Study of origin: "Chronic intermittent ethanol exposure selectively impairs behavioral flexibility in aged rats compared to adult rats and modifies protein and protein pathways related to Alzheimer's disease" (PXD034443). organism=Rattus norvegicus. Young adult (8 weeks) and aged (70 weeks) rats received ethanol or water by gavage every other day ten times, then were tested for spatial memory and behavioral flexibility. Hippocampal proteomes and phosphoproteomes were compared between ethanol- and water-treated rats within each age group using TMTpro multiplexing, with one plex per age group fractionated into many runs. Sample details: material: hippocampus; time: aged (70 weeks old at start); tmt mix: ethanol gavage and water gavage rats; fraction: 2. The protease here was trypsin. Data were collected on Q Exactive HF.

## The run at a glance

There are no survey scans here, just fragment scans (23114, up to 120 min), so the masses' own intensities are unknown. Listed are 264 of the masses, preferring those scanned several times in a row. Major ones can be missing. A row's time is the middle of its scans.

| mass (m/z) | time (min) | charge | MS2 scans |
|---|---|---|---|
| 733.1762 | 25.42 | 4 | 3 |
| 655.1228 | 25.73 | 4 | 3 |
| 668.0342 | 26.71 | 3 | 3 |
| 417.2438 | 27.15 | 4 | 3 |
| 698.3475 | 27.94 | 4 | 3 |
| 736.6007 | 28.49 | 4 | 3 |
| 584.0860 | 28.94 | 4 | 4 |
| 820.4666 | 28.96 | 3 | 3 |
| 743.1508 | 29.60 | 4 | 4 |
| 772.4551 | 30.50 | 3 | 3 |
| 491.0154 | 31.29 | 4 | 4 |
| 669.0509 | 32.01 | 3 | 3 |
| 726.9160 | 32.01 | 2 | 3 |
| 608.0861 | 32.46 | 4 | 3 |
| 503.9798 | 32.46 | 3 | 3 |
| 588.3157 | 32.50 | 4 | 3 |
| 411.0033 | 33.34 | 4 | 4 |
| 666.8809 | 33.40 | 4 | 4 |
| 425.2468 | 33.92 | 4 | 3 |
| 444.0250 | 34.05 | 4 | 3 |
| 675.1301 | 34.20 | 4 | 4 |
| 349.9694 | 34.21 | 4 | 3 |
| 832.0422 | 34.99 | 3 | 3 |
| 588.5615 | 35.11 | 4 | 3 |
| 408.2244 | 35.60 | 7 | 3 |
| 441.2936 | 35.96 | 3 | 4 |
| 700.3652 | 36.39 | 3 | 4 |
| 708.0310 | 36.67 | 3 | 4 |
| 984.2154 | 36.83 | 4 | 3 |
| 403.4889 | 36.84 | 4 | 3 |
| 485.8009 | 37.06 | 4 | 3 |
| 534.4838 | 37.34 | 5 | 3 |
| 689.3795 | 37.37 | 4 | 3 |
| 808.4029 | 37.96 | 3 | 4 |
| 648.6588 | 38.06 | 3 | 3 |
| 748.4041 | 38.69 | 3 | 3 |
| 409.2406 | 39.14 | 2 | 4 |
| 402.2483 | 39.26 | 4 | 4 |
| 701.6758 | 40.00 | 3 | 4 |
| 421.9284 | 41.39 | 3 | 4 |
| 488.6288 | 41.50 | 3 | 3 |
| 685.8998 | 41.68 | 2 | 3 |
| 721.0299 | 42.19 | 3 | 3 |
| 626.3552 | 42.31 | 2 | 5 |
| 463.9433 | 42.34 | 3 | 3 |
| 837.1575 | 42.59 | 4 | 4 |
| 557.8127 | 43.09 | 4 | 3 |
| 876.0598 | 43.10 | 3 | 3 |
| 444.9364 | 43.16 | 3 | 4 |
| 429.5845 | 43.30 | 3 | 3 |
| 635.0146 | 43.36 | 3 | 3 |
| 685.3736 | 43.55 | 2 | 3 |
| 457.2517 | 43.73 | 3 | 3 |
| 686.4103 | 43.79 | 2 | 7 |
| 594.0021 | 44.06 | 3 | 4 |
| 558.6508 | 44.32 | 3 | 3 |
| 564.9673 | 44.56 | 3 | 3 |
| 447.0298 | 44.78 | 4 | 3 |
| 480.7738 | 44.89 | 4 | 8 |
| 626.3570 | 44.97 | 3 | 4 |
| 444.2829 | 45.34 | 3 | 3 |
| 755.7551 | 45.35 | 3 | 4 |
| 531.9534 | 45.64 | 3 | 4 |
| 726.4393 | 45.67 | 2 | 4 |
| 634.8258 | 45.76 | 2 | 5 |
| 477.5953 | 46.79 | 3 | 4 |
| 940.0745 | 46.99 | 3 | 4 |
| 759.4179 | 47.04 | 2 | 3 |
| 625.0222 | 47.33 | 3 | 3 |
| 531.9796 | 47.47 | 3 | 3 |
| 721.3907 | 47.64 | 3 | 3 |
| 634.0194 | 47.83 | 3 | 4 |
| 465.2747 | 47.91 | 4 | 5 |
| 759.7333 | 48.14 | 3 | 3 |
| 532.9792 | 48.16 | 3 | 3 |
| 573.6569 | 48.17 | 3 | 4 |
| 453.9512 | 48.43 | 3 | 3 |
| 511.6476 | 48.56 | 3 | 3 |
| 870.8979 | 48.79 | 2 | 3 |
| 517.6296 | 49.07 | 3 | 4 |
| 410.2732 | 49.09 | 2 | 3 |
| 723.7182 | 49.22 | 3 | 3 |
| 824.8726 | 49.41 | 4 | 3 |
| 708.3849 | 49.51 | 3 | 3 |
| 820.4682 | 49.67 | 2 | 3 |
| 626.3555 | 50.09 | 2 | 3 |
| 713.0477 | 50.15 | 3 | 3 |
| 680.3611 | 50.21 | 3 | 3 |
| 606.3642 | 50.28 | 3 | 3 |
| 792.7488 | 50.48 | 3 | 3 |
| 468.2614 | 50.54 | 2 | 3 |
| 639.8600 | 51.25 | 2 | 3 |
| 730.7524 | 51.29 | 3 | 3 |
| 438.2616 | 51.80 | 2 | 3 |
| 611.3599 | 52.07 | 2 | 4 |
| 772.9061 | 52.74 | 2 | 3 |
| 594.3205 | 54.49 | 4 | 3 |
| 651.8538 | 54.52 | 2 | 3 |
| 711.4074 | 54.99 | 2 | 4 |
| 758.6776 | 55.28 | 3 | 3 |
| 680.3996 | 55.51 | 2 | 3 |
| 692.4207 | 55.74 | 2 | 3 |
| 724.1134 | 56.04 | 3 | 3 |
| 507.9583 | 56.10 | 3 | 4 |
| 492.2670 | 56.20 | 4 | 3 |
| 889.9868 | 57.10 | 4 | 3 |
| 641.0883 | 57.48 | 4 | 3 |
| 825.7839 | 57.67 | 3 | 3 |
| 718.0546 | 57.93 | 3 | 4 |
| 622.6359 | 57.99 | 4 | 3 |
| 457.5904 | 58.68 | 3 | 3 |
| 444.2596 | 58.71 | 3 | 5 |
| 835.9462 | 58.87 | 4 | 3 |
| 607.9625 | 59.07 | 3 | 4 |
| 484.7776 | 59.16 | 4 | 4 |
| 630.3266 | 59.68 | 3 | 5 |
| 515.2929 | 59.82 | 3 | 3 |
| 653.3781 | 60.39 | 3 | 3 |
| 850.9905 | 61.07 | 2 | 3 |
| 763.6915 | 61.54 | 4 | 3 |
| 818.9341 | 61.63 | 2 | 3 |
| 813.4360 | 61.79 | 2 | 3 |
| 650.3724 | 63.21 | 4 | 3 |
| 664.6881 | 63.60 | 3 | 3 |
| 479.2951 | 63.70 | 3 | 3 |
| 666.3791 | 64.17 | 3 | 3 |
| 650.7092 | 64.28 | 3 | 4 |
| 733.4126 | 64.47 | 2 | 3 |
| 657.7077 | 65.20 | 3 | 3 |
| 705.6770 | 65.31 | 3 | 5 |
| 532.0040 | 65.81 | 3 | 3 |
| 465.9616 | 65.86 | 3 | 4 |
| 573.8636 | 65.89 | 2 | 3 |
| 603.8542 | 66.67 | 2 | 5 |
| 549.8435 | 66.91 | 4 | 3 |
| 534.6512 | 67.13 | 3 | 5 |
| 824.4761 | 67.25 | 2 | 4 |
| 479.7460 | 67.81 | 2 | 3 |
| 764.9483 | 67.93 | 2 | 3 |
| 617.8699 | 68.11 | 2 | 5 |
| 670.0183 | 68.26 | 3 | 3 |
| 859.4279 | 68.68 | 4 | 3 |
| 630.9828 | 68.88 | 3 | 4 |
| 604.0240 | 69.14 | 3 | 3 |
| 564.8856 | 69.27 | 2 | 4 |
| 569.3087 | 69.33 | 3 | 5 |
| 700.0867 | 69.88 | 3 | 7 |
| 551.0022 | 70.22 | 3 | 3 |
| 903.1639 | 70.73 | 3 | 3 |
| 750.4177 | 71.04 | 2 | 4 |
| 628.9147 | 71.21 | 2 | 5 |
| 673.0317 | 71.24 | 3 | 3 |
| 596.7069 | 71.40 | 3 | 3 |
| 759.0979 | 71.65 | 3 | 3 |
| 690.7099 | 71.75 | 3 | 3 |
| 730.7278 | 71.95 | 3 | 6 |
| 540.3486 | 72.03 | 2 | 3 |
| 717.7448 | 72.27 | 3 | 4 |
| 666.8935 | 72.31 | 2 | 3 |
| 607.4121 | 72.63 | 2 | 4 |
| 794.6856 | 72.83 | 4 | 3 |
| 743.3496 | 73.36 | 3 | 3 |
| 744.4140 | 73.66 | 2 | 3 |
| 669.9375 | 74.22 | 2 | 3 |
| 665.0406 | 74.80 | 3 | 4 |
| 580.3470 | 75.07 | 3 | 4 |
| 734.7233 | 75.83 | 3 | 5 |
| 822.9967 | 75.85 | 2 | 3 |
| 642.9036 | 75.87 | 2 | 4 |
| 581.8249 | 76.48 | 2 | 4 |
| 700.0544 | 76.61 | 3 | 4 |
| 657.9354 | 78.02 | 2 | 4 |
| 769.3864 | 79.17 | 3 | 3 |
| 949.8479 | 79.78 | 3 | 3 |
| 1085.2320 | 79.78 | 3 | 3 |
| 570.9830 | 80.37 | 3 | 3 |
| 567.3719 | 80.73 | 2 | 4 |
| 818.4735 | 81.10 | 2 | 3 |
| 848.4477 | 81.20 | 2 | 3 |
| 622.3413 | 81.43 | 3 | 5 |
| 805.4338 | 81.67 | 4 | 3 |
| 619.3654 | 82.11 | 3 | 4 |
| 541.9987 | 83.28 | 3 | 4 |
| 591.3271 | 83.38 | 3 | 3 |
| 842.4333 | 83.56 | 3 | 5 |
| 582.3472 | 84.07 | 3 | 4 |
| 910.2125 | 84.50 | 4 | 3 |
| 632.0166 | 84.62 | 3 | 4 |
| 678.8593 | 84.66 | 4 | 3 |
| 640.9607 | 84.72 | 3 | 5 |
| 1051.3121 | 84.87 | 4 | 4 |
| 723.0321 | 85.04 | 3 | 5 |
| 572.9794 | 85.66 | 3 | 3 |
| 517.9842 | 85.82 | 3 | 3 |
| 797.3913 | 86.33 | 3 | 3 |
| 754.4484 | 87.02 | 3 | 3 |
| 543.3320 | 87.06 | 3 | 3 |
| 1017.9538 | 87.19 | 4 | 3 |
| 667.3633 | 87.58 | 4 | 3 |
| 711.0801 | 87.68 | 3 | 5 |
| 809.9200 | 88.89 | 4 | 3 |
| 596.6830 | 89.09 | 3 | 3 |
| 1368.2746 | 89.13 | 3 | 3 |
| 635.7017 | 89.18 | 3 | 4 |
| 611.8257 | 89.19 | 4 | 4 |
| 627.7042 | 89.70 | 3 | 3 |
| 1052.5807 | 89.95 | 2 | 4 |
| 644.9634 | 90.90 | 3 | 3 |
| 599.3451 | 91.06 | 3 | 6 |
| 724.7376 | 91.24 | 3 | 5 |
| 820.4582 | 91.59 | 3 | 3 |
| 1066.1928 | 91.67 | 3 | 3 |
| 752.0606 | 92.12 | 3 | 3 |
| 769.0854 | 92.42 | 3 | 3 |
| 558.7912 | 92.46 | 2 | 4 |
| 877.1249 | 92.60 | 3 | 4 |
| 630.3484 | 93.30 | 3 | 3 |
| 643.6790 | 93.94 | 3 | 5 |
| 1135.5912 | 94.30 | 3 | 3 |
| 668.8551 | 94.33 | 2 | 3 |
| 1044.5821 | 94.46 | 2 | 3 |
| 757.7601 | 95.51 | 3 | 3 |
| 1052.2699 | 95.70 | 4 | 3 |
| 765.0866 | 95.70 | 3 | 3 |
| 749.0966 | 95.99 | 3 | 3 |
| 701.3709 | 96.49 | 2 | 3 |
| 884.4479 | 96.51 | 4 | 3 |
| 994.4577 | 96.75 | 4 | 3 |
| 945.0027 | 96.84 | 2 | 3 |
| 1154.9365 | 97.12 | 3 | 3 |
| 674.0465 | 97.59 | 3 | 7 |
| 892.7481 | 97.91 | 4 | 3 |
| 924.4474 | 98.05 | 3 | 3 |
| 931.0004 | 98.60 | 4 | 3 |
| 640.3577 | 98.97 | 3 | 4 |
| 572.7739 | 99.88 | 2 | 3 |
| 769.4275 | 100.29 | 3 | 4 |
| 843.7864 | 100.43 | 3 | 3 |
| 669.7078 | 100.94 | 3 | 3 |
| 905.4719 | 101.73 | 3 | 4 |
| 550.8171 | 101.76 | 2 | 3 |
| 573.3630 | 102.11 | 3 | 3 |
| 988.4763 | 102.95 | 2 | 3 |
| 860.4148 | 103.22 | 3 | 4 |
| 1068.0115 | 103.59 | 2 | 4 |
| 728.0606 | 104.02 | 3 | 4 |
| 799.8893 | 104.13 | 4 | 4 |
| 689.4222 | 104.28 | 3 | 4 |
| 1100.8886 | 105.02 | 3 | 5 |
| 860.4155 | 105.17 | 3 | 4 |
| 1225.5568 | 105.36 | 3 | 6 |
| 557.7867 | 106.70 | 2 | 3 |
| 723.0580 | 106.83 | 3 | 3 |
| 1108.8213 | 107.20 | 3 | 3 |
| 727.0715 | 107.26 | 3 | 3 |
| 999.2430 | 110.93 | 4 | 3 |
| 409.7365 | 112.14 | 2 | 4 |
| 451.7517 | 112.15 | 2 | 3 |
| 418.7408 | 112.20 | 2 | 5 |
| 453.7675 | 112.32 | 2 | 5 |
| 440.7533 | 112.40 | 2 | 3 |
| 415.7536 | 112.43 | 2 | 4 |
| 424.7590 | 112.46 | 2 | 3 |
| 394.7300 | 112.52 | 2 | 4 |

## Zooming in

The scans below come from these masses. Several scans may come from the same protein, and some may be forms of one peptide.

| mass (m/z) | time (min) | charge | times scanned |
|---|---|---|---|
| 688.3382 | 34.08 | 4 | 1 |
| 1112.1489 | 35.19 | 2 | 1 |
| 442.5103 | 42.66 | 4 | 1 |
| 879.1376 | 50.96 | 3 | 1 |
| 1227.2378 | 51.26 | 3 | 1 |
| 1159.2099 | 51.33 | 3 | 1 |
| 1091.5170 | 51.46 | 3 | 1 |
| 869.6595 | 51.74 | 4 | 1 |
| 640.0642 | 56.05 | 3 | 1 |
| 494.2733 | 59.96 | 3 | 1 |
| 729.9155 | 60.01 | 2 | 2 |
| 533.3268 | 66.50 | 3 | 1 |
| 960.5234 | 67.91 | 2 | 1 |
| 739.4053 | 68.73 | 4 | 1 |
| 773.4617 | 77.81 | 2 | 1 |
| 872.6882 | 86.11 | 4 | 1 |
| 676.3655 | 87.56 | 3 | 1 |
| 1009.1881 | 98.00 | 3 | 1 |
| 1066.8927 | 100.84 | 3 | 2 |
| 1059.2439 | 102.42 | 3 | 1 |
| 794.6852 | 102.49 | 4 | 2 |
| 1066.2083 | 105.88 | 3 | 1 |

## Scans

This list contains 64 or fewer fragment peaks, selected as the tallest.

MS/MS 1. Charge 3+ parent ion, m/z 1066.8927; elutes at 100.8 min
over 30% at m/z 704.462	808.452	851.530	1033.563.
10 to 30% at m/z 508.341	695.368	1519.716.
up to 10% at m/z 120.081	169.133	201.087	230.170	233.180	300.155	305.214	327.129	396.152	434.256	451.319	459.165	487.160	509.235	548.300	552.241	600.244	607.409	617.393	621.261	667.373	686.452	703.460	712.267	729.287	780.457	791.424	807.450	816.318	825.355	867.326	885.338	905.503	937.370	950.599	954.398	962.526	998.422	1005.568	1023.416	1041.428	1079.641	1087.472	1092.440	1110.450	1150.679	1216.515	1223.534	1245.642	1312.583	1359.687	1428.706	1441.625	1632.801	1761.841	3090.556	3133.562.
Best match: (+304.21)-ENFLPGAPDNC(+57.02)LESSLAEVFPVGK(+304.21)
Reliability: very strong
Protein: Fructose-2,6-bisphosphatase TIGAR (Tigar, A0A0G2K8S8)
Matched peaks: 808.452: b(4) | 704.462: y(4) | 1033.563: b(7) | 851.530: y(5) | 695.368: b(3) | 508.341: y(2) | 1519.716: b(11) | 780.457: a(4) | 962.526: b(6) | 729.287: PDNC(+57.02)LE internal | 950.599: y(6) | 1150.679: y(8) | 607.409: y(3) | 667.373: a(3) | 1005.568: a(7) | 1079.641: y(7) | 451.319: y(1) | 548.300: b(2) | 434.256: b(1) | 487.160: PDNC(+57.02) internal | 600.244: PDNC(+57.02)L internal | 327.129: PDN internal | 1359.687: b(10) | 1245.642: b(9) | 305.214: intact tag | 905.503: b(5) | 120.081: immonium F | 201.087: AE internal | 1761.841: b(13) | 552.241: PGAPDN internal | 686.452: y(4)-H2O | 300.155: AEV internal | 791.424: b(4)-NH3 | 1632.801: b(12)

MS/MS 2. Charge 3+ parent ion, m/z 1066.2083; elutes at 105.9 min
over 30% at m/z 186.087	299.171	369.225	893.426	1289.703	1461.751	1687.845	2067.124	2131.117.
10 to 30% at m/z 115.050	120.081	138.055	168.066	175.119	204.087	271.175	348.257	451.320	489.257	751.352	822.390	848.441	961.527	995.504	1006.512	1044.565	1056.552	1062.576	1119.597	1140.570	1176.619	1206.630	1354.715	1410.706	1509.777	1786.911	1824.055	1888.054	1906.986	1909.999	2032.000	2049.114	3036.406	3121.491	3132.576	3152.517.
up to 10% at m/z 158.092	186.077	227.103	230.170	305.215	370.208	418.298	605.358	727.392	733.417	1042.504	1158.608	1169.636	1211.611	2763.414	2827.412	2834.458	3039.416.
Best match: (+304.21)-ATQQDLTNLFEEFGQIESINMIPPR with an M+1 precursor
Reliability: moderate
Alternative assignments: (+304.21)-ATQQDLTNLFEEFGQ(+0.98)IESINMIPPR (very weak)
A deamidated peptide is hard to tell from a heavier isotope of the unmodified one.
Protein: SR-related and CTD-associated factor 8 (Scaf8, Q63623)
Matched peaks (first sequence): 369.225: y(3) | 1289.703: b(9) | 299.171: GQI internal | 175.119: y(1) | 848.441: b(5) | 1056.552: y(9) | 961.527: b(6) | 1176.619: b(8) | 1062.576: b(7) | 1354.715: y(12) | 348.257: a(1) | 120.081: immonium F | 1044.565: b(7)-H2O | 1410.706: y(24)++ | 305.215: intact tag | 158.092: y(1)-NH3 | 605.358: b(3) | 2827.412: b(22) | 1158.608: b(8)-H2O | 727.392: y(6) | 1169.636: y(10) | 733.417: b(4)

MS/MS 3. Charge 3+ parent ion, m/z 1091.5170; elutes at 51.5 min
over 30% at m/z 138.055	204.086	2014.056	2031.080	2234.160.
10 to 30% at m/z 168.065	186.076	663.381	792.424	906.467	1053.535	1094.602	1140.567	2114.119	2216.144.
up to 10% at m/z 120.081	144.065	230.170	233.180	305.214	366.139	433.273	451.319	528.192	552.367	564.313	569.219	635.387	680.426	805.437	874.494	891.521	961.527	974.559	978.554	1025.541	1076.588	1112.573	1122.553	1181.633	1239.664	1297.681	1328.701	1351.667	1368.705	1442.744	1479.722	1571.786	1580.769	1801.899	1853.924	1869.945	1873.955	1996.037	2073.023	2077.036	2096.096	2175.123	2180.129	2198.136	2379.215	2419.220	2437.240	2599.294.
Best match: (+304.21)-QMVENFSPNQTK(+304.21), glycosylated (about 1241 Da of glycan, composition uncertain)
Reliability: strong
Protein: Neurofascin (Nfasc, P97685)
Matched peaks: 2234.160: Y1 | 204.086: HexNAc | 138.055: HexNAc fragment | 2031.080: Y0 | 1140.567: b(7) | 186.076: HexNAc-H2O | 168.065: HexNAc-2H2O | 1053.535: b(6) | 906.467: b(5) | 663.381: b(3) | 792.424: b(4) | 891.521: y(5) | 451.319: y(1) | 2437.240: Y2 | 552.367: y(2) | 144.065: HexNAc fragment | 564.313: b(2) | 433.273: b(1) | 366.139: HexHexNAc | 874.494: y(5)-NH3 | 680.426: y(3) | 1122.553: b(7)-H2O | 978.554: y(6) | 1025.541: a(6) | 120.081: immonium F | 2599.294: Y3 | 1479.722: b(10) | 305.214: intact tag | 1112.573: a(7) | 961.527: y(6)-NH3 | 1351.667: b(9) | 635.387: a(3) | 1368.705: y(9) | 1239.664: y(8) | 528.192: Hex2HexNAc | 1580.769: b(11)

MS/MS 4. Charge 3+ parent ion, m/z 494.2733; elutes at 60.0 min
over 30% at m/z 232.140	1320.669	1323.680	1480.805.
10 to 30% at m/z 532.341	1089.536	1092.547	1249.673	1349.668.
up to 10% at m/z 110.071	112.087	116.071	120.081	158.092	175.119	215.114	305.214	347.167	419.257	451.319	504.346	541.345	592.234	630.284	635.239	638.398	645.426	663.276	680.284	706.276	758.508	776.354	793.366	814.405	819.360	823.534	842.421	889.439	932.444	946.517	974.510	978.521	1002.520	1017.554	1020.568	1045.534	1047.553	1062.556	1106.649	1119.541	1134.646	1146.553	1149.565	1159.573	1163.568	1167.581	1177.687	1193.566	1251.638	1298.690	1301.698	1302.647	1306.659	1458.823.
Best match: (+304.21)-NLILAPGEDGR with a sodium ion in place of a proton (+21.982 Da) (unlocalised)
Reliability: strong
Protein: Neurofascin (Nfasc, P97685)
Matched peaks: 1480.805: prec | 232.140: y(2) | 1249.673: b(9) | 532.341: b(2) | 819.360: y(8)-NH3 | 175.119: y(1) | 419.257: b(1) | 635.239: y(6)-NH3 | 645.426: b(3) | 347.167: y(3) | 112.087: immonium R-NH3 | 706.276: y(7)-NH3 | 932.444: y(9)-NH3 | 1045.534: y(10)-NH3 | 215.114: y(2)-NH3 | 158.092: y(1)-NH3 | 758.508: b(4) | 1106.649: a(8) | 504.346: a(2) | 1134.646: b(8) | 305.214: intact tag | 1062.556: y(10)

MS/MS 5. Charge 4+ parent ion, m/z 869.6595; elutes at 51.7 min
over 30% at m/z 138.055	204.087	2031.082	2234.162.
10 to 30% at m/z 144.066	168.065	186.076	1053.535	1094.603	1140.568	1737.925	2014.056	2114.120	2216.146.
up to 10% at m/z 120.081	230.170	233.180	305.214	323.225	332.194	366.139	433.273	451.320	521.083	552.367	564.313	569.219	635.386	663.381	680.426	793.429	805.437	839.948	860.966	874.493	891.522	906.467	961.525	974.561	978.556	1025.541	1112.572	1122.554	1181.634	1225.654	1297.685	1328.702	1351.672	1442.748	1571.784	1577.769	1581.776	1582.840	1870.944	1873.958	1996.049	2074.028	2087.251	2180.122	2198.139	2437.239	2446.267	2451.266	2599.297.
Best match: (+304.21)-QMVENFSPNQTK(+304.21) with an N-glycan of composition HexNAc4Hex3Fuc1 (+1444.534 Da); the site is not settled
Reliability: strong
Protein: Neurofascin (Nfasc, P97685)
Matched peaks: 204.087: HexNAc | 2234.162: Y1 | 138.055: HexNAc fragment | 2031.082: Y0 | 168.065: HexNAc-2H2O | 186.076: HexNAc-H2O | 1140.568: b(7) | 1053.535: b(6) | 144.066: HexNAc fragment | 906.467: b(5) | 891.522: y(5) | 451.320: y(1) | 663.381: b(3) | 366.139: HexHexNAc | 552.367: y(2) | 564.313: b(2) | 874.493: y(5)-NH3 | 2437.239: Y2 | 433.273: b(1) | 680.426: y(3) | 120.081: immonium F | 1122.554: b(7)-H2O | 1112.572: a(7) | 305.214: intact tag | 1025.541: a(6) | 978.556: y(6) | 2599.297: Y3 | 961.525: y(6)-NH3 | 1351.672: b(9) | 635.386: a(3)

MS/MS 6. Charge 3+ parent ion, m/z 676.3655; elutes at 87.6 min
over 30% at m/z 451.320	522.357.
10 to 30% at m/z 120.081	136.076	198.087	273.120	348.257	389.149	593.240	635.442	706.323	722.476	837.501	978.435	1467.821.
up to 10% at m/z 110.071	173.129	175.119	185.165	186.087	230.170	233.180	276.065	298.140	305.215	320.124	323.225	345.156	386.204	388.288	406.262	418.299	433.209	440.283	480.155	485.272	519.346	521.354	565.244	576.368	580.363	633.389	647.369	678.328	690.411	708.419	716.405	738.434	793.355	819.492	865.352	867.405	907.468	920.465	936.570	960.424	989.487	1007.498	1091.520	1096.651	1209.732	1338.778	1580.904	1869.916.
Best match: LC(+57.02)DFGISGQLVDSIAK(+304.21)
Reliability: very strong
Protein: mitogen-activated protein kinase kinase (Map2k4, A0ABK0L269)
Matched peaks: 522.357: y(2) | 451.320: y(1) | 120.081: immonium F | 837.501: y(5) | 978.435: b(9) | 273.120: SGQ internal | 706.323: b(6) | 593.240: b(5) | 722.476: y(4) | 635.442: y(3) | 389.149: b(3) | 305.215: intact tag | 1091.520: b(10) | 386.204: ISGQ internal | 960.424: b(9)-H2O | 936.570: y(6) | 186.087: GQ internal | 678.328: a(6) | 565.244: a(5) | 793.355: b(7) | 276.065: C(+57.02)D internal | 819.492: y(5)-H2O | 480.155: C(+57.02)DFG internal | 320.124: DFG internal | 433.209: DFGI internal

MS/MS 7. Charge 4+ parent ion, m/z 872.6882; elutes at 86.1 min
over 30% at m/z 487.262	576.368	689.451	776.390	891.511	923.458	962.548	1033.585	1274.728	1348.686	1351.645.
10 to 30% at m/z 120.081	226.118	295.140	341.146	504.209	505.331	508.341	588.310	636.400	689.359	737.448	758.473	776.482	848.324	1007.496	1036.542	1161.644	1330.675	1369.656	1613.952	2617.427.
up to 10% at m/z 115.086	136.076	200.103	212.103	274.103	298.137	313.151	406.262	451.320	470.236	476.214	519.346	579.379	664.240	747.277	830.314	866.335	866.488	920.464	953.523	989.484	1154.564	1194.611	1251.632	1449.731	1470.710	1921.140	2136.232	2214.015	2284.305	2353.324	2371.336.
Best match: (+304.21)-TVAISDAAQLPQDYC(+57.02)TTPGGTLFSTTPGGTR
Reliability: very strong
Protein: Eukaryotic translation initiation factor 4E binding protein 2 (Eif4ebp2, A0A0G2K113)
Matched peaks: 689.451: b(4) | 576.368: b(3) | 1348.686: y(14) | 962.548: b(7) | 923.458: y(9) | 891.511: b(6) | 1033.585: b(8) | 776.390: y(8) | 487.262: y(5) | 1274.728: b(10) | 341.146: PQD internal | 120.081: immonium F | 1161.644: b(9) | 776.482: b(5) | 689.359: y(7) | 505.331: b(2) | 504.209: PQDY internal | 588.310: y(6) | 1036.542: y(10) | 758.473: b(5)-H2O | 1330.675: y(14)-H2O | 226.118: PQ internal | 274.103: SDA internal | 664.240: PQDYC(+57.02) internal | 313.151: TPGG internal | 1251.632: y(13) | 406.262: b(1) | 1449.731: y(15) | 200.103: AQ internal | 470.236: y(5)-NH3 | 2214.015: y(21) | 212.103: PGG internal | 136.076: immonium Y | 1194.611: y(12)

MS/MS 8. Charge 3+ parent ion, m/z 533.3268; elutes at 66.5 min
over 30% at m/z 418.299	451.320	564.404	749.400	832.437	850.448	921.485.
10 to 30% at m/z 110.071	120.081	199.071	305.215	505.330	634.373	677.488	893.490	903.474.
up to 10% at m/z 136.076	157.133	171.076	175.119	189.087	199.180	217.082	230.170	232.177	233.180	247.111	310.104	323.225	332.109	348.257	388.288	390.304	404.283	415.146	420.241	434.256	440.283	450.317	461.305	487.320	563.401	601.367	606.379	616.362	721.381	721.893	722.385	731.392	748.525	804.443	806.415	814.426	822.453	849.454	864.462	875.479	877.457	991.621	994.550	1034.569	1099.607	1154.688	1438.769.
Best match: (+304.21)-ISEDTAILK(+304.21)
Reliability: very strong
Protein: KIAA0319 like (Kiaa0319l, A0A8I6APE1)
Matched peaks: 451.320: y(1) | 564.404: y(2) | 921.485: b(6) | 749.400: b(4) | 832.437: b(5)-H2O | 850.448: b(5) | 418.299: b(1) | 634.373: b(3) | 505.330: b(2) | 677.488: y(3) | 903.474: b(6)-H2O | 305.215: intact tag | 893.490: a(6) | 199.071: SE-H2O internal | 616.362: b(3)-H2O | 487.320: b(2)-H2O | 390.304: a(1) | 1034.569: b(7) | 822.453: a(5) | 731.392: b(4)-H2O | 332.109: SED internal | 217.082: SE internal | 606.379: a(3) | 189.087: SE-CO internal | 748.525: y(4)

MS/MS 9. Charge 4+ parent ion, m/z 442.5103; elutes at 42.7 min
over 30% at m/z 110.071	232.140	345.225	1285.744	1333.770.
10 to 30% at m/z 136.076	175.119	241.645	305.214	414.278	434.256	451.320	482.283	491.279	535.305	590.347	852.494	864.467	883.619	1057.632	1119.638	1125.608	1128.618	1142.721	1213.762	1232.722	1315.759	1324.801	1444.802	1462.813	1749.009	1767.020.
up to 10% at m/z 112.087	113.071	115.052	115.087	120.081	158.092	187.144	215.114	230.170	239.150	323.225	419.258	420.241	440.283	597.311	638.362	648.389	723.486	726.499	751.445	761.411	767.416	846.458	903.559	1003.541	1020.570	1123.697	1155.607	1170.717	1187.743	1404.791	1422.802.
Best match: (+304.21)-ETLVRPGLDHLGR
Reliability: very strong
Protein: SR-related and CTD-associated factor 8 (Scaf8, Q63623)
Matched peaks: 110.071: immonium H | 1285.744: b(9) | 345.225: y(3) | 1333.770: y(12) | 232.140: y(2) | 482.283: y(4) | 864.467: y(8) | 175.119: y(1) | 1119.638: y(10) | 1767.020: prec | 1057.632: b(7) | 305.214: intact tag | 434.256: b(1) | 241.645: y(4)++ | 535.305: b(2) | 1232.722: y(11) | 1142.721: a(8) | 1315.759: y(12)-H2O | 597.311: y(5) | 1422.802: b(10) | 1003.541: y(9)-NH3 | 648.389: b(3) | 158.092: y(1)-NH3 | 1170.717: b(8) | 215.114: y(2)-NH3 | 903.559: b(5) | 846.458: y(8)-H2O | 1404.791: b(10)-H2O | 767.416: y(7) | 112.087: immonium R-NH3 | 1020.570: y(9)

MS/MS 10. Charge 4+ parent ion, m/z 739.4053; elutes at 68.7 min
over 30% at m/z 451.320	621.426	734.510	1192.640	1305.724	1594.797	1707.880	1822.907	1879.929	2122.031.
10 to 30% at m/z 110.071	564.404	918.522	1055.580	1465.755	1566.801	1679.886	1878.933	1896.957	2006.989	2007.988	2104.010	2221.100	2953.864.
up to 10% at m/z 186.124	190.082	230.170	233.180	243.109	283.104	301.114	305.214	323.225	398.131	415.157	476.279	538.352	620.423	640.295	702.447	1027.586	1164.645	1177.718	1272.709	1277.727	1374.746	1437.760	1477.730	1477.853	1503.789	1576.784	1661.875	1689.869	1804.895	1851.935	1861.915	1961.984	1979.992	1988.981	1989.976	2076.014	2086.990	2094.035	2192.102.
Best match: (+304.21)-NGLLTDHHIC(+57.02)EIN(+0.98)GQNVIGLK(+304.21)
Reliability: moderate
Alternative assignments: (+304.21)-NGLLTDHHIC(+57.02)EINGQN(+0.98)VIGLK(+304.21) (very weak); (+304.21)-NGLLTDHHIC(+57.02)EINGQ(+0.98)NVIGLK(+304.21) (very weak)
Too few site-determining ions to place the modification firmly.
Protein: Syntenin-1 (Sdcbp, Q9JI92)
Matched peaks (first sequence): 1594.797: b(11) | 621.426: y(3) | 1707.880: b(12) | 734.510: y(4) | 2122.031: b(16) | 451.320: y(1) | 1879.929: b(14) | 1822.907: b(13) | 1192.640: b(8) | 1305.724: b(9) | 2007.988: b(15) | 918.522: b(6) | 1679.886: a(12) | 1055.580: b(7) | 1465.755: b(10) | 2104.010: b(16)-H2O | 110.071: immonium H | 564.404: y(2) | 2221.100: b(17) | 1566.801: a(11) | 1164.645: a(8) | 1979.992: a(15) | 1851.935: a(14) | 1689.869: b(12)-H2O | 301.114: N(+0.98)GQ internal | 1989.976: b(15)-H2O | 2094.035: a(16) | 415.157: N(+0.98)GQN internal | 305.214: intact tag | 1576.784: b(11)-H2O | 1027.586: a(7) | 1277.727: a(9) | 1804.895: b(13)-H2O | 1861.915: b(14)-H2O | 702.447: b(4) | 243.109: QN internal | 1437.760: a(10) | 476.279: b(2)

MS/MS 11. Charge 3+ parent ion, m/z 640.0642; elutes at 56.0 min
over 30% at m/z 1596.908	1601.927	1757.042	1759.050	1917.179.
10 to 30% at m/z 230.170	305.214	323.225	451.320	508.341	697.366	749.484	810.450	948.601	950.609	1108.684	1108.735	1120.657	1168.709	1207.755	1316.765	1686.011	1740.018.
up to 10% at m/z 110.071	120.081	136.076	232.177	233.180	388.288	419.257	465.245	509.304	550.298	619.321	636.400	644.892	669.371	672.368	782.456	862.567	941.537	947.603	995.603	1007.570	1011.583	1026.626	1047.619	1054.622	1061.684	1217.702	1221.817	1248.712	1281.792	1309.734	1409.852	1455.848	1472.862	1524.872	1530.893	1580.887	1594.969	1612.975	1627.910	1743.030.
Best match: (+304.21)-NMFLPQK(+304.21)K(+304.21)
Reliability: strong
Protein: Cullin-5 (Cul5, Q9JJ31)
Matched peaks: 1108.735: y(4) | 810.450: b(4) | 697.366: b(3) | 451.320: y(1) | 305.214: intact tag | 550.298: b(2) | 419.257: b(1) | 120.081: immonium F | 1221.817: y(5) | 669.371: a(3) | 782.456: a(4)

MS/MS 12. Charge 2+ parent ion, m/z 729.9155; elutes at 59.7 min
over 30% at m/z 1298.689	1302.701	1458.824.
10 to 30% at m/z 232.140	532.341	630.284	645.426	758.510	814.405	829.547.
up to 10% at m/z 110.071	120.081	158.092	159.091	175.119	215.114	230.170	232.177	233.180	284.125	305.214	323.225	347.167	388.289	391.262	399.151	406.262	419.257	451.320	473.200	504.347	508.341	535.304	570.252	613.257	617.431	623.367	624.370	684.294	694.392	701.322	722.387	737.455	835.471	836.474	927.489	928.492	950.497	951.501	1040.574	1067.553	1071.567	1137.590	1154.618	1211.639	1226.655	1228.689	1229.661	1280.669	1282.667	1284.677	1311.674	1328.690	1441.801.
Relative to scan 4, this peptide measures about 21.98 Da lighter. Shared peaks include that scan's b(1), b(2), b(3), b(4), y(1), y(2) and y(3). Moved by the same mass: scan 4's y(10) to 1040.574.
Best match: (+304.21)-NLILAPGEDGR
Reliability: very strong
Protein: Neurofascin (Nfasc, P97685)
Matched peaks: 1458.824: prec | 232.140: y(2) | 645.426: b(3) | 758.510: b(4) | 532.341: b(2) | 829.547: b(5) | 630.284: y(6) | 814.405: y(8) | 419.257: b(1) | 701.322: y(7) | 1040.574: y(10) | 613.257: y(6)-NH3 | 347.167: y(3) | 305.214: intact tag | 175.119: y(1) | 928.492: y(9) isotope | 927.489: y(9) | 504.347: a(2) | 399.151: PGED internal | 617.431: a(3) | 684.294: y(7)-NH3 | 158.092: y(1)-NH3 | 284.125: PGE internal | 215.114: y(2)-NH3 | 391.262: a(1)

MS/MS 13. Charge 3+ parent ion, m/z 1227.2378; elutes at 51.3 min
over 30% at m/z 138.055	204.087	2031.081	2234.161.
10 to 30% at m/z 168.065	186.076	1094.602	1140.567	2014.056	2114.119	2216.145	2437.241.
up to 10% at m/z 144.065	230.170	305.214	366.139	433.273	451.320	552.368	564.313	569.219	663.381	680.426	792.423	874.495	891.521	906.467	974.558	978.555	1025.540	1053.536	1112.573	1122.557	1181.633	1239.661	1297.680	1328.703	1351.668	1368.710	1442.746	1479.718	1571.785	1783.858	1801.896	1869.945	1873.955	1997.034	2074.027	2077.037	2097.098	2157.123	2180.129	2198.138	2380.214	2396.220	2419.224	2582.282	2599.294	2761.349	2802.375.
Best match: unknown

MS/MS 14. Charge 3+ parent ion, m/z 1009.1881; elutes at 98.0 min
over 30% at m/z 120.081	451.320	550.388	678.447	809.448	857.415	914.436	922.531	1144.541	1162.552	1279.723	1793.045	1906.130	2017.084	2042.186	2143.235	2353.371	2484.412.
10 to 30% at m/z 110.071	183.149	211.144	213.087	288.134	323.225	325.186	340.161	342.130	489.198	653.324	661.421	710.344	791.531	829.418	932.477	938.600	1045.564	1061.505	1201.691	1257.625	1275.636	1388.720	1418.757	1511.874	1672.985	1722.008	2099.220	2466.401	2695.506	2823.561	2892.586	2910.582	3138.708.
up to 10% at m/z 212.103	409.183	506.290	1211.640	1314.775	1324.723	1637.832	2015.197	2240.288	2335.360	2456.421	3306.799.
Best match: (+304.21)-SNM(+15.99)GFGFTIIGGDEPDEFLQVK(+304.21)
Reliability: very strong
Protein: Membrane-associated guanylate kinase, WW and PDZ domain-containing protein 2 (Magi2, O88382)
Matched peaks: 451.320: y(1) | 550.388: y(2) | 914.436: b(6) | 857.415: b(5) | 1162.552: b(8) | 1144.541: b(8)-H2O | 1279.723: y(8) | 678.447: y(3) | 120.081: immonium F | 791.531: y(4) | 710.344: b(4) | 1275.636: b(9) | 342.130: DEP internal | 1061.505: b(7) | 1388.720: b(10) | 1257.625: b(9)-H2O | 829.418: a(5) | 653.324: b(3) | 661.421: y(3)-NH3 | 489.198: PDEF internal | 938.600: y(5) | 1637.832: y(12) | 506.290: b(2) | 1324.723: b(10)-CH4SO | 1211.640: b(9)-CH4SO

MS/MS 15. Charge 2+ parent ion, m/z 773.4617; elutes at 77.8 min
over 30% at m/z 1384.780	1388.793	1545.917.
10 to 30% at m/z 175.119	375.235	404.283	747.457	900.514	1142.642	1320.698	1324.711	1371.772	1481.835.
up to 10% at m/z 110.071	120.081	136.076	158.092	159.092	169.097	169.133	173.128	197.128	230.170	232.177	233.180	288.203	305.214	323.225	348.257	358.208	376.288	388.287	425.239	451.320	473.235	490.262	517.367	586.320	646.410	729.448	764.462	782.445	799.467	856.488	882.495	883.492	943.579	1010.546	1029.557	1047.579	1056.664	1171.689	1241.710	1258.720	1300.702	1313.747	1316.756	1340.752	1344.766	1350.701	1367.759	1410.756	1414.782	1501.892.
Best match: (+304.21)-VLETPVIDSIR
Reliability: very strong
Protein: Transmembrane protein 94 (Tmem94, A0A8I6AA40)
Matched peaks: 1545.917: prec | 375.235: y(3) | 1142.642: y(10) | 404.283: b(1) | 175.119: y(1) | 747.457: b(4) | 900.514: y(8) | 799.467: y(7) | 646.410: b(3) | 943.579: b(6) | 376.288: a(1) | 1029.557: y(9) | 305.214: intact tag | 517.367: b(2) | 1171.689: b(8) | 729.448: b(4)-H2O | 425.239: PVID internal | 490.262: y(4) | 764.462: prec-H2O++ | 883.492: y(8)-NH3 | 473.235: y(4)-NH3 | 1056.664: b(7) | 158.092: y(1)-NH3 | 288.203: y(2) | 586.320: y(5)-NH3 | 782.445: y(7)-NH3 | 1258.720: b(9) | 358.208: y(3)-NH3

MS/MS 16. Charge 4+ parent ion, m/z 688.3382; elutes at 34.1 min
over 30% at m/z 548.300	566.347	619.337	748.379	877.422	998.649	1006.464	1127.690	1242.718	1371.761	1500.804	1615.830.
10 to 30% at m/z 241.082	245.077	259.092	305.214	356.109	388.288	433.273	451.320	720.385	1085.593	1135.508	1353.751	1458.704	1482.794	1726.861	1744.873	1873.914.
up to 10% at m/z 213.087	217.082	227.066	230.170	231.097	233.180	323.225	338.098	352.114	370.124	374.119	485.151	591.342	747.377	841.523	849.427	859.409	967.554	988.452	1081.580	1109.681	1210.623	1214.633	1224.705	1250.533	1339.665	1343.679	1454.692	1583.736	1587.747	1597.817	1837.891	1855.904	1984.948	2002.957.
Best match: (+304.21)-QDAEEEEDEEDEK(+304.21)DK(+304.21)
Reliability: very strong
Protein: Nuclear migration protein nudC (Nudc, Q63525)
Matched peaks: 748.379: b(4) | 619.337: b(3) | 877.422: b(5) | 548.300: b(2) | 1242.718: y(5) | 1615.830: y(8) | 1371.761: y(6) | 998.649: y(3) | 1006.464: b(6) | 566.347: y(2) | 1127.690: y(4) | 1500.804: y(7) | 1744.873: y(9) | 241.082: EE-H2O internal | 259.092: EE internal | 451.320: y(1) | 433.273: b(1) | 1353.751: y(6)-H2O | 245.077: ED internal | 305.214: intact tag | 1726.861: y(9)-H2O | 1873.914: y(10) | 1482.794: y(7)-H2O | 1135.508: b(7) | 356.109: EED-H2O internal | 720.385: a(4) | 1250.533: b(8) | 1109.681: y(4)-H2O | 2002.957: y(11) | 849.427: a(5) | 374.119: EED internal | 1597.817: y(8)-H2O | 1855.904: y(10)-H2O | 227.066: ED-H2O internal | 217.082: ED-CO internal | 231.097: EE-CO internal | 859.409: b(5)-H2O | 591.342: a(3) | 1224.705: y(5)-H2O | 988.452: b(6)-H2O | 1984.948: y(11)-H2O

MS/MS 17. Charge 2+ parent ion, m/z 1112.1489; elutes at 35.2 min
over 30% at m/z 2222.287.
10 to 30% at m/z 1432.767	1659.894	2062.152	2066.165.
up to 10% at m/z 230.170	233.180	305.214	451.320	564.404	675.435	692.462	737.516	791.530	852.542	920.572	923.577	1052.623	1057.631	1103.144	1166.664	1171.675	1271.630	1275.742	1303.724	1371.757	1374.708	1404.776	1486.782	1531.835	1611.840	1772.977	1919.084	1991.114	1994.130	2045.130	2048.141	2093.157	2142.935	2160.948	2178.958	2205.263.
Best match: (+304.21)-K(+304.21)DAENHEVQLK(+304.21)
Reliability: very strong
Protein: Nuclear migration protein nudC (Nudc, Q63525)
Matched peaks: 1432.767: b(7) | 1659.894: b(9) | 852.542: b(2) | 451.320: y(1) | 1531.835: b(8) | 1772.977: b(10) | 692.462: y(3) | 1371.757: y(9) | 564.404: y(2) | 791.530: y(4) | 1303.724: b(6) | 1103.144: prec-H2O++ | 1166.664: b(5) | 1052.623: b(4) | 920.572: y(5) | 1057.631: y(6) | 737.516: b(1) | 1171.675: y(7) | 1486.782: y(10) | 305.214: intact tag | 675.435: y(3)-NH3 | 1404.776: a(7) | 923.577: b(3)

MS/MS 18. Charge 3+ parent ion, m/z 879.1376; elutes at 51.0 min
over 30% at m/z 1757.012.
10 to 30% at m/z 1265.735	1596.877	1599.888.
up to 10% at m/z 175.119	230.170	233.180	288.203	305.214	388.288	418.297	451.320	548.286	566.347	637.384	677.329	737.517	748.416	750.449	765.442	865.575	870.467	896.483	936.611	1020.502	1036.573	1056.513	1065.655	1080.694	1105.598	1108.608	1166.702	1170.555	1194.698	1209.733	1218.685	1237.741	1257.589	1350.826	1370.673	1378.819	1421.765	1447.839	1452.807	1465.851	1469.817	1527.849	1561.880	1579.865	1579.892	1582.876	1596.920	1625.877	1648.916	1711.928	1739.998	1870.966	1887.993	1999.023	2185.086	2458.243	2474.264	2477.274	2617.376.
Best match: (+304.21)-K(+304.21)QAEEALSNC(+57.02)MQADK(+304.21)
Reliability: very strong
Protein: Janus kinase and microtubule-interacting protein 1 (Jakmip1, Q3SWS9)
Matched peaks: 1265.735: b(6) | 1378.819: b(7) | 1194.698: b(5) | 637.384: y(3) | 451.320: y(1) | 566.347: y(2) | 765.442: y(4) | 1465.851: b(8) | 1579.892: b(9) | 896.483: y(5) | 1257.589: y(8) | 1065.655: b(4) | 737.517: b(1) | 305.214: intact tag | 748.416: y(4)-NH3 | 1056.513: y(6) | 1170.555: y(7) | 1237.741: a(6) | 1447.839: b(8)-H2O | 936.611: b(3) | 865.575: b(2) | 1870.966: b(11) | 1561.880: b(9)-H2O | 870.467: b(10)++ | 677.329: y(9)-NH3++ | 1999.023: b(12) | 1350.826: a(7) | 2185.086: b(14) | 1166.702: a(5) | 1370.673: y(9)

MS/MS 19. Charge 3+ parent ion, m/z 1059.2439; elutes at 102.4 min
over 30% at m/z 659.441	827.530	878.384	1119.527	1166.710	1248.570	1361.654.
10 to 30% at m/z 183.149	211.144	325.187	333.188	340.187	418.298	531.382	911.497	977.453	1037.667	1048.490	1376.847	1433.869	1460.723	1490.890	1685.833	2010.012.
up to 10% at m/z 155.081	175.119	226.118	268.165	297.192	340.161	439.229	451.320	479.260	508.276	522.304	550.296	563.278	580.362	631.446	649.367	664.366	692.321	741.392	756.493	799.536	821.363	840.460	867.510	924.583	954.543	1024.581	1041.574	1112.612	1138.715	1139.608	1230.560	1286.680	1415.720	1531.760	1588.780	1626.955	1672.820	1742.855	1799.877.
Best match: (+304.21)-LLQPAPLEPLGGPGAVLEAAVGEETEGTR
Reliability: very strong
Protein: Sorting nexin-4 (Snx4, A0A8I6AAD8)
Matched peaks: 827.530: b(5) | 659.441: b(3) | 1166.710: b(8) | 878.384: y(8) | 1361.654: y(13) | 1119.527: y(11) | 1248.570: y(12) | 1048.490: y(10) | 977.453: y(9) | 1460.723: y(14) | 531.382: b(2) | 340.187: PLE internal | 1685.833: y(17) | 1037.667: b(7) | 2010.012: y(21) | 418.298: b(1) | 1490.890: b(12) | 183.149: PL-CO internal | 325.187: PLGG internal | 1376.847: b(10) | 1433.869: b(11) | 333.188: y(3) | 211.144: PL internal | 692.321: y(6) | 226.118: QP internal | 1799.877: y(19) | 799.536: a(5) | 821.363: y(7) | 756.493: b(4) | 1742.855: y(18) | 563.278: y(5) | 268.165: PLG internal | 479.260: PLGGPG internal | 155.081: GP internal | 1531.760: y(15) | 175.119: y(1) | 631.446: a(3) | 924.583: b(6) | 508.276: PAPLE internal | 1230.560: y(12)-H2O | 1626.955: b(14)-H2O | 1138.715: a(8) | 1588.780: y(16)

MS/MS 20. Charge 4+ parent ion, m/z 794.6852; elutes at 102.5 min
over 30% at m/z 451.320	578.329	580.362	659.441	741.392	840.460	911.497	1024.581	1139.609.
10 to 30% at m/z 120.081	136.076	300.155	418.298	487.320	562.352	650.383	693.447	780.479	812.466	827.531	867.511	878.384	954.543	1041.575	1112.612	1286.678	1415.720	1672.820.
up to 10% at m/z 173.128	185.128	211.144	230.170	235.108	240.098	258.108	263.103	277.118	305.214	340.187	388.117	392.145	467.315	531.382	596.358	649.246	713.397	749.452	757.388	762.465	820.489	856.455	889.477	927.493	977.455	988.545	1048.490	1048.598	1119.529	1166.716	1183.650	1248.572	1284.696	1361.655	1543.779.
Same neutral mass as scan 19, in a different charge state and at about the same time. The peaks in common include scan 19's b(5), b(8), y(8), y(9), y(10), y(11), y(12) and y(13).
Best match: (+304.21)-LLQPAPLEPLGGPGAVLEAAVGEETEGTR
Reliability: strong
Protein: Sorting nexin-4 (Snx4, A0A8I6AAD8)
Matched peaks: 659.441: b(3) | 827.531: b(5) | 878.384: y(8) | 418.298: b(1) | 531.382: b(2) | 1048.490: y(10) | 977.455: y(9) | 305.214: intact tag | 1119.529: y(11) | 1248.572: y(12) | 1361.655: y(13) | 1166.716: b(8)

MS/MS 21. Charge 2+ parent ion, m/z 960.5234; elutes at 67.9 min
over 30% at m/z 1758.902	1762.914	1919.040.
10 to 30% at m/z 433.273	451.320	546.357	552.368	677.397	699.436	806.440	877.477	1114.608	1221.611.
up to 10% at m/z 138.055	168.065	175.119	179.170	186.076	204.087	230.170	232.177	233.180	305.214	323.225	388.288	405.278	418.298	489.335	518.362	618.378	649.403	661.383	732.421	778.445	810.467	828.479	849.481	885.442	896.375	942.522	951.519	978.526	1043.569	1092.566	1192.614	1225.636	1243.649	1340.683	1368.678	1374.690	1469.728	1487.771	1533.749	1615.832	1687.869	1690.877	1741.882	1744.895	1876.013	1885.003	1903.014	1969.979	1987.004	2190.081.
Best match: (+304.21)-QLMEATNEFTK(+304.21)
Reliability: very strong
Protein: Coiled-coil domain-containing protein 90B, mitochondrial (Ccdc90b, Q4V897)
Matched peaks: 433.273: b(1) | 806.440: b(4) | 546.357: b(2) | 451.320: y(1) | 1221.611: b(8) | 877.477: b(5) | 677.397: b(3) | 699.436: y(3) | 1114.608: y(7) | 552.368: y(2) | 1043.569: y(6) | 305.214: intact tag | 1374.690: y(9) | 942.522: y(5) | 1487.771: y(10) | 1243.649: y(8) | 978.526: b(6) | 1092.566: b(7) | 1368.678: b(9) | 828.479: y(4) | 1469.728: b(10) | 951.519: prec-H2O++ | 405.278: a(1) | 518.362: a(2) | 778.445: a(4) | 649.403: a(3) | 1340.683: a(9) | 1225.636: y(8)-H2O | 849.481: a(5) | 810.467: y(4)-H2O

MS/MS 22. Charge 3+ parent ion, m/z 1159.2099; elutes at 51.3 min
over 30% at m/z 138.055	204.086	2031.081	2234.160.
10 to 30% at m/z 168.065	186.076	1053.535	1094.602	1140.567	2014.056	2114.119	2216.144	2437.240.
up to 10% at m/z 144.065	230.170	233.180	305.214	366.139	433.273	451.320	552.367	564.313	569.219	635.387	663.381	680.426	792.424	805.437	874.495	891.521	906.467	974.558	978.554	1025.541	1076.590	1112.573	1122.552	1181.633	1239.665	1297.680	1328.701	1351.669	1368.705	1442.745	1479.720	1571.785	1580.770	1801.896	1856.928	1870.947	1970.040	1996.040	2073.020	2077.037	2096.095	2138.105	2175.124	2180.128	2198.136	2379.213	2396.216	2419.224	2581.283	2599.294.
Best match: (+304.21)-QMVENFSPNQTK(+304.21), glycosylated (about 1445 Da of glycan, composition uncertain)
Reliability: strong
Protein: Neurofascin (Nfasc, P97685)
Matched peaks: 2234.160: Y1 | 204.086: HexNAc | 138.055: HexNAc fragment | 2031.081: Y0 | 186.076: HexNAc-H2O | 168.065: HexNAc-2H2O | 2437.240: Y2 | 1140.567: b(7) | 1053.535: b(6) | 144.065: HexNAc fragment | 792.424: b(4) | 906.467: b(5) | 663.381: b(3) | 366.139: HexHexNAc | 451.320: y(1) | 552.367: y(2) | 564.313: b(2) | 433.273: b(1) | 891.521: y(5) | 2599.294: Y3 | 1122.552: b(7)-H2O | 680.426: y(3) | 1025.541: a(6) | 978.554: y(6) | 874.495: y(5)-NH3 | 1479.720: b(10) | 1351.669: b(9) | 305.214: intact tag | 1112.573: a(7) | 1239.665: y(8) | 1368.705: y(9) | 635.387: a(3) | 1580.770: b(11)

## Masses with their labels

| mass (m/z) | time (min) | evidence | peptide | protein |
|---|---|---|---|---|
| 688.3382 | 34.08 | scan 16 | (+304.21)-QDAEEEEDEEDEK(+304.21)DK(+304.21) | Nudc |
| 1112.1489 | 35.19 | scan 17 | (+304.21)-K(+304.21)DAENHEVQLK(+304.21) | Nudc |
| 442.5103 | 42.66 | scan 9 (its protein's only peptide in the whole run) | (+304.21)-ETLVRPGLDHLGR | Scaf8 (rests on one peptide) |
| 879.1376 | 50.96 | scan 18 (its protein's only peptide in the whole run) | (+304.21)-K(+304.21)QAEEALSNC(+57.02)MQADK(+304.21) | Jakmip1 (rests on one peptide) |
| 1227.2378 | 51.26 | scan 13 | no label | - |
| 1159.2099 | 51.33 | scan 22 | (+304.21)-QMVENFSPNQTK(+304.21) carrying about 1445 Da of N-glycan of unsettled composition | Nfasc |
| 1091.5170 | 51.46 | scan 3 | (+304.21)-QMVENFSPNQTK(+304.21) carrying about 1241 Da of N-glycan of unsettled composition | Nfasc |
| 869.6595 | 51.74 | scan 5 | (+304.21)-QMVENFSPNQTK(+304.21) with an N-glycan of composition HexNAc4Hex3Fuc1 (+1444.534 Da) (unlocalised) | Nfasc |
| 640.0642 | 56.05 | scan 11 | (+304.21)-NMFLPQK(+304.21)K(+304.21) | Cul5 |
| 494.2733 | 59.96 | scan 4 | (+304.21)-NLILAPGEDGR and a sodium ion in place of a proton (+21.982 Da), position not fixed by the fragments | Nfasc |
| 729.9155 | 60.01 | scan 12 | (+304.21)-NLILAPGEDGR | Nfasc |
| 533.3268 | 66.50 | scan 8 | (+304.21)-ISEDTAILK(+304.21) | KIAA0319 like (A0A8I6APE1) |
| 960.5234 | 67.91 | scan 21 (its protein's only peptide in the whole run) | (+304.21)-QLMEATNEFTK(+304.21) | Ccdc90b (rests on one peptide) |
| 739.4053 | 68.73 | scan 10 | (+304.21)-NGLLTDHHIC(+57.02)EIN(+0.98)GQNVIGLK(+304.21) (site uncertain) | Sdcbp |
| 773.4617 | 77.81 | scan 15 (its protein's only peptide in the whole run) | (+304.21)-VLETPVIDSIR | Tmem94 (rests on one peptide) |
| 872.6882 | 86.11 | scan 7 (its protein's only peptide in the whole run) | (+304.21)-TVAISDAAQLPQDYC(+57.02)TTPGGTLFSTTPGGTR | Eif4ebp2 (rests on one peptide) |
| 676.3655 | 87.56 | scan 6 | LC(+57.02)DFGISGQLVDSIAK(+304.21) | Map2k4 |
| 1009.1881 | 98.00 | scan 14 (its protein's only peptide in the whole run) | (+304.21)-SNM(+15.99)GFGFTIIGGDEPDEFLQVK(+304.21) | Magi2 (rests on one peptide) |
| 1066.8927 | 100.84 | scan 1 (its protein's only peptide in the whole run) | (+304.21)-ENFLPGAPDNC(+57.02)LESSLAEVFPVGK(+304.21) | Tigar (rests on one peptide) |
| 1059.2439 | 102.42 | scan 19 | (+304.21)-LLQPAPLEPLGGPGAVLEAAVGEETEGTR | Snx4 |
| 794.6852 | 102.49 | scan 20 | (+304.21)-LLQPAPLEPLGGPGAVLEAAVGEETEGTR | Snx4 |
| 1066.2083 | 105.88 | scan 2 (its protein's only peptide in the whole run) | (+304.21)-ATQQDLTNLFEEFGQIESINMIPPR with an M+1 precursor (uncertain) | Scaf8 (rests on one peptide) |

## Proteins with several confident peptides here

- Scans 2 and 9: 2 peptides of SR-related and CTD-associated factor 8 (Scaf8, Q63623). These scans cover residues 488-512 and 1067-1079 of its 1268 residues.
- Scans 3, 4, 5, 12 and 22: 2 peptides of Neurofascin (Nfasc, P97685). These scans cover residues 345-355 and 873-884 of its 1240 residues.
- Scans 16 and 17: 2 peptides of Nuclear migration protein nudC (Nudc, Q63525). These scans cover residues 123-133 and 143-157 of its 332 residues.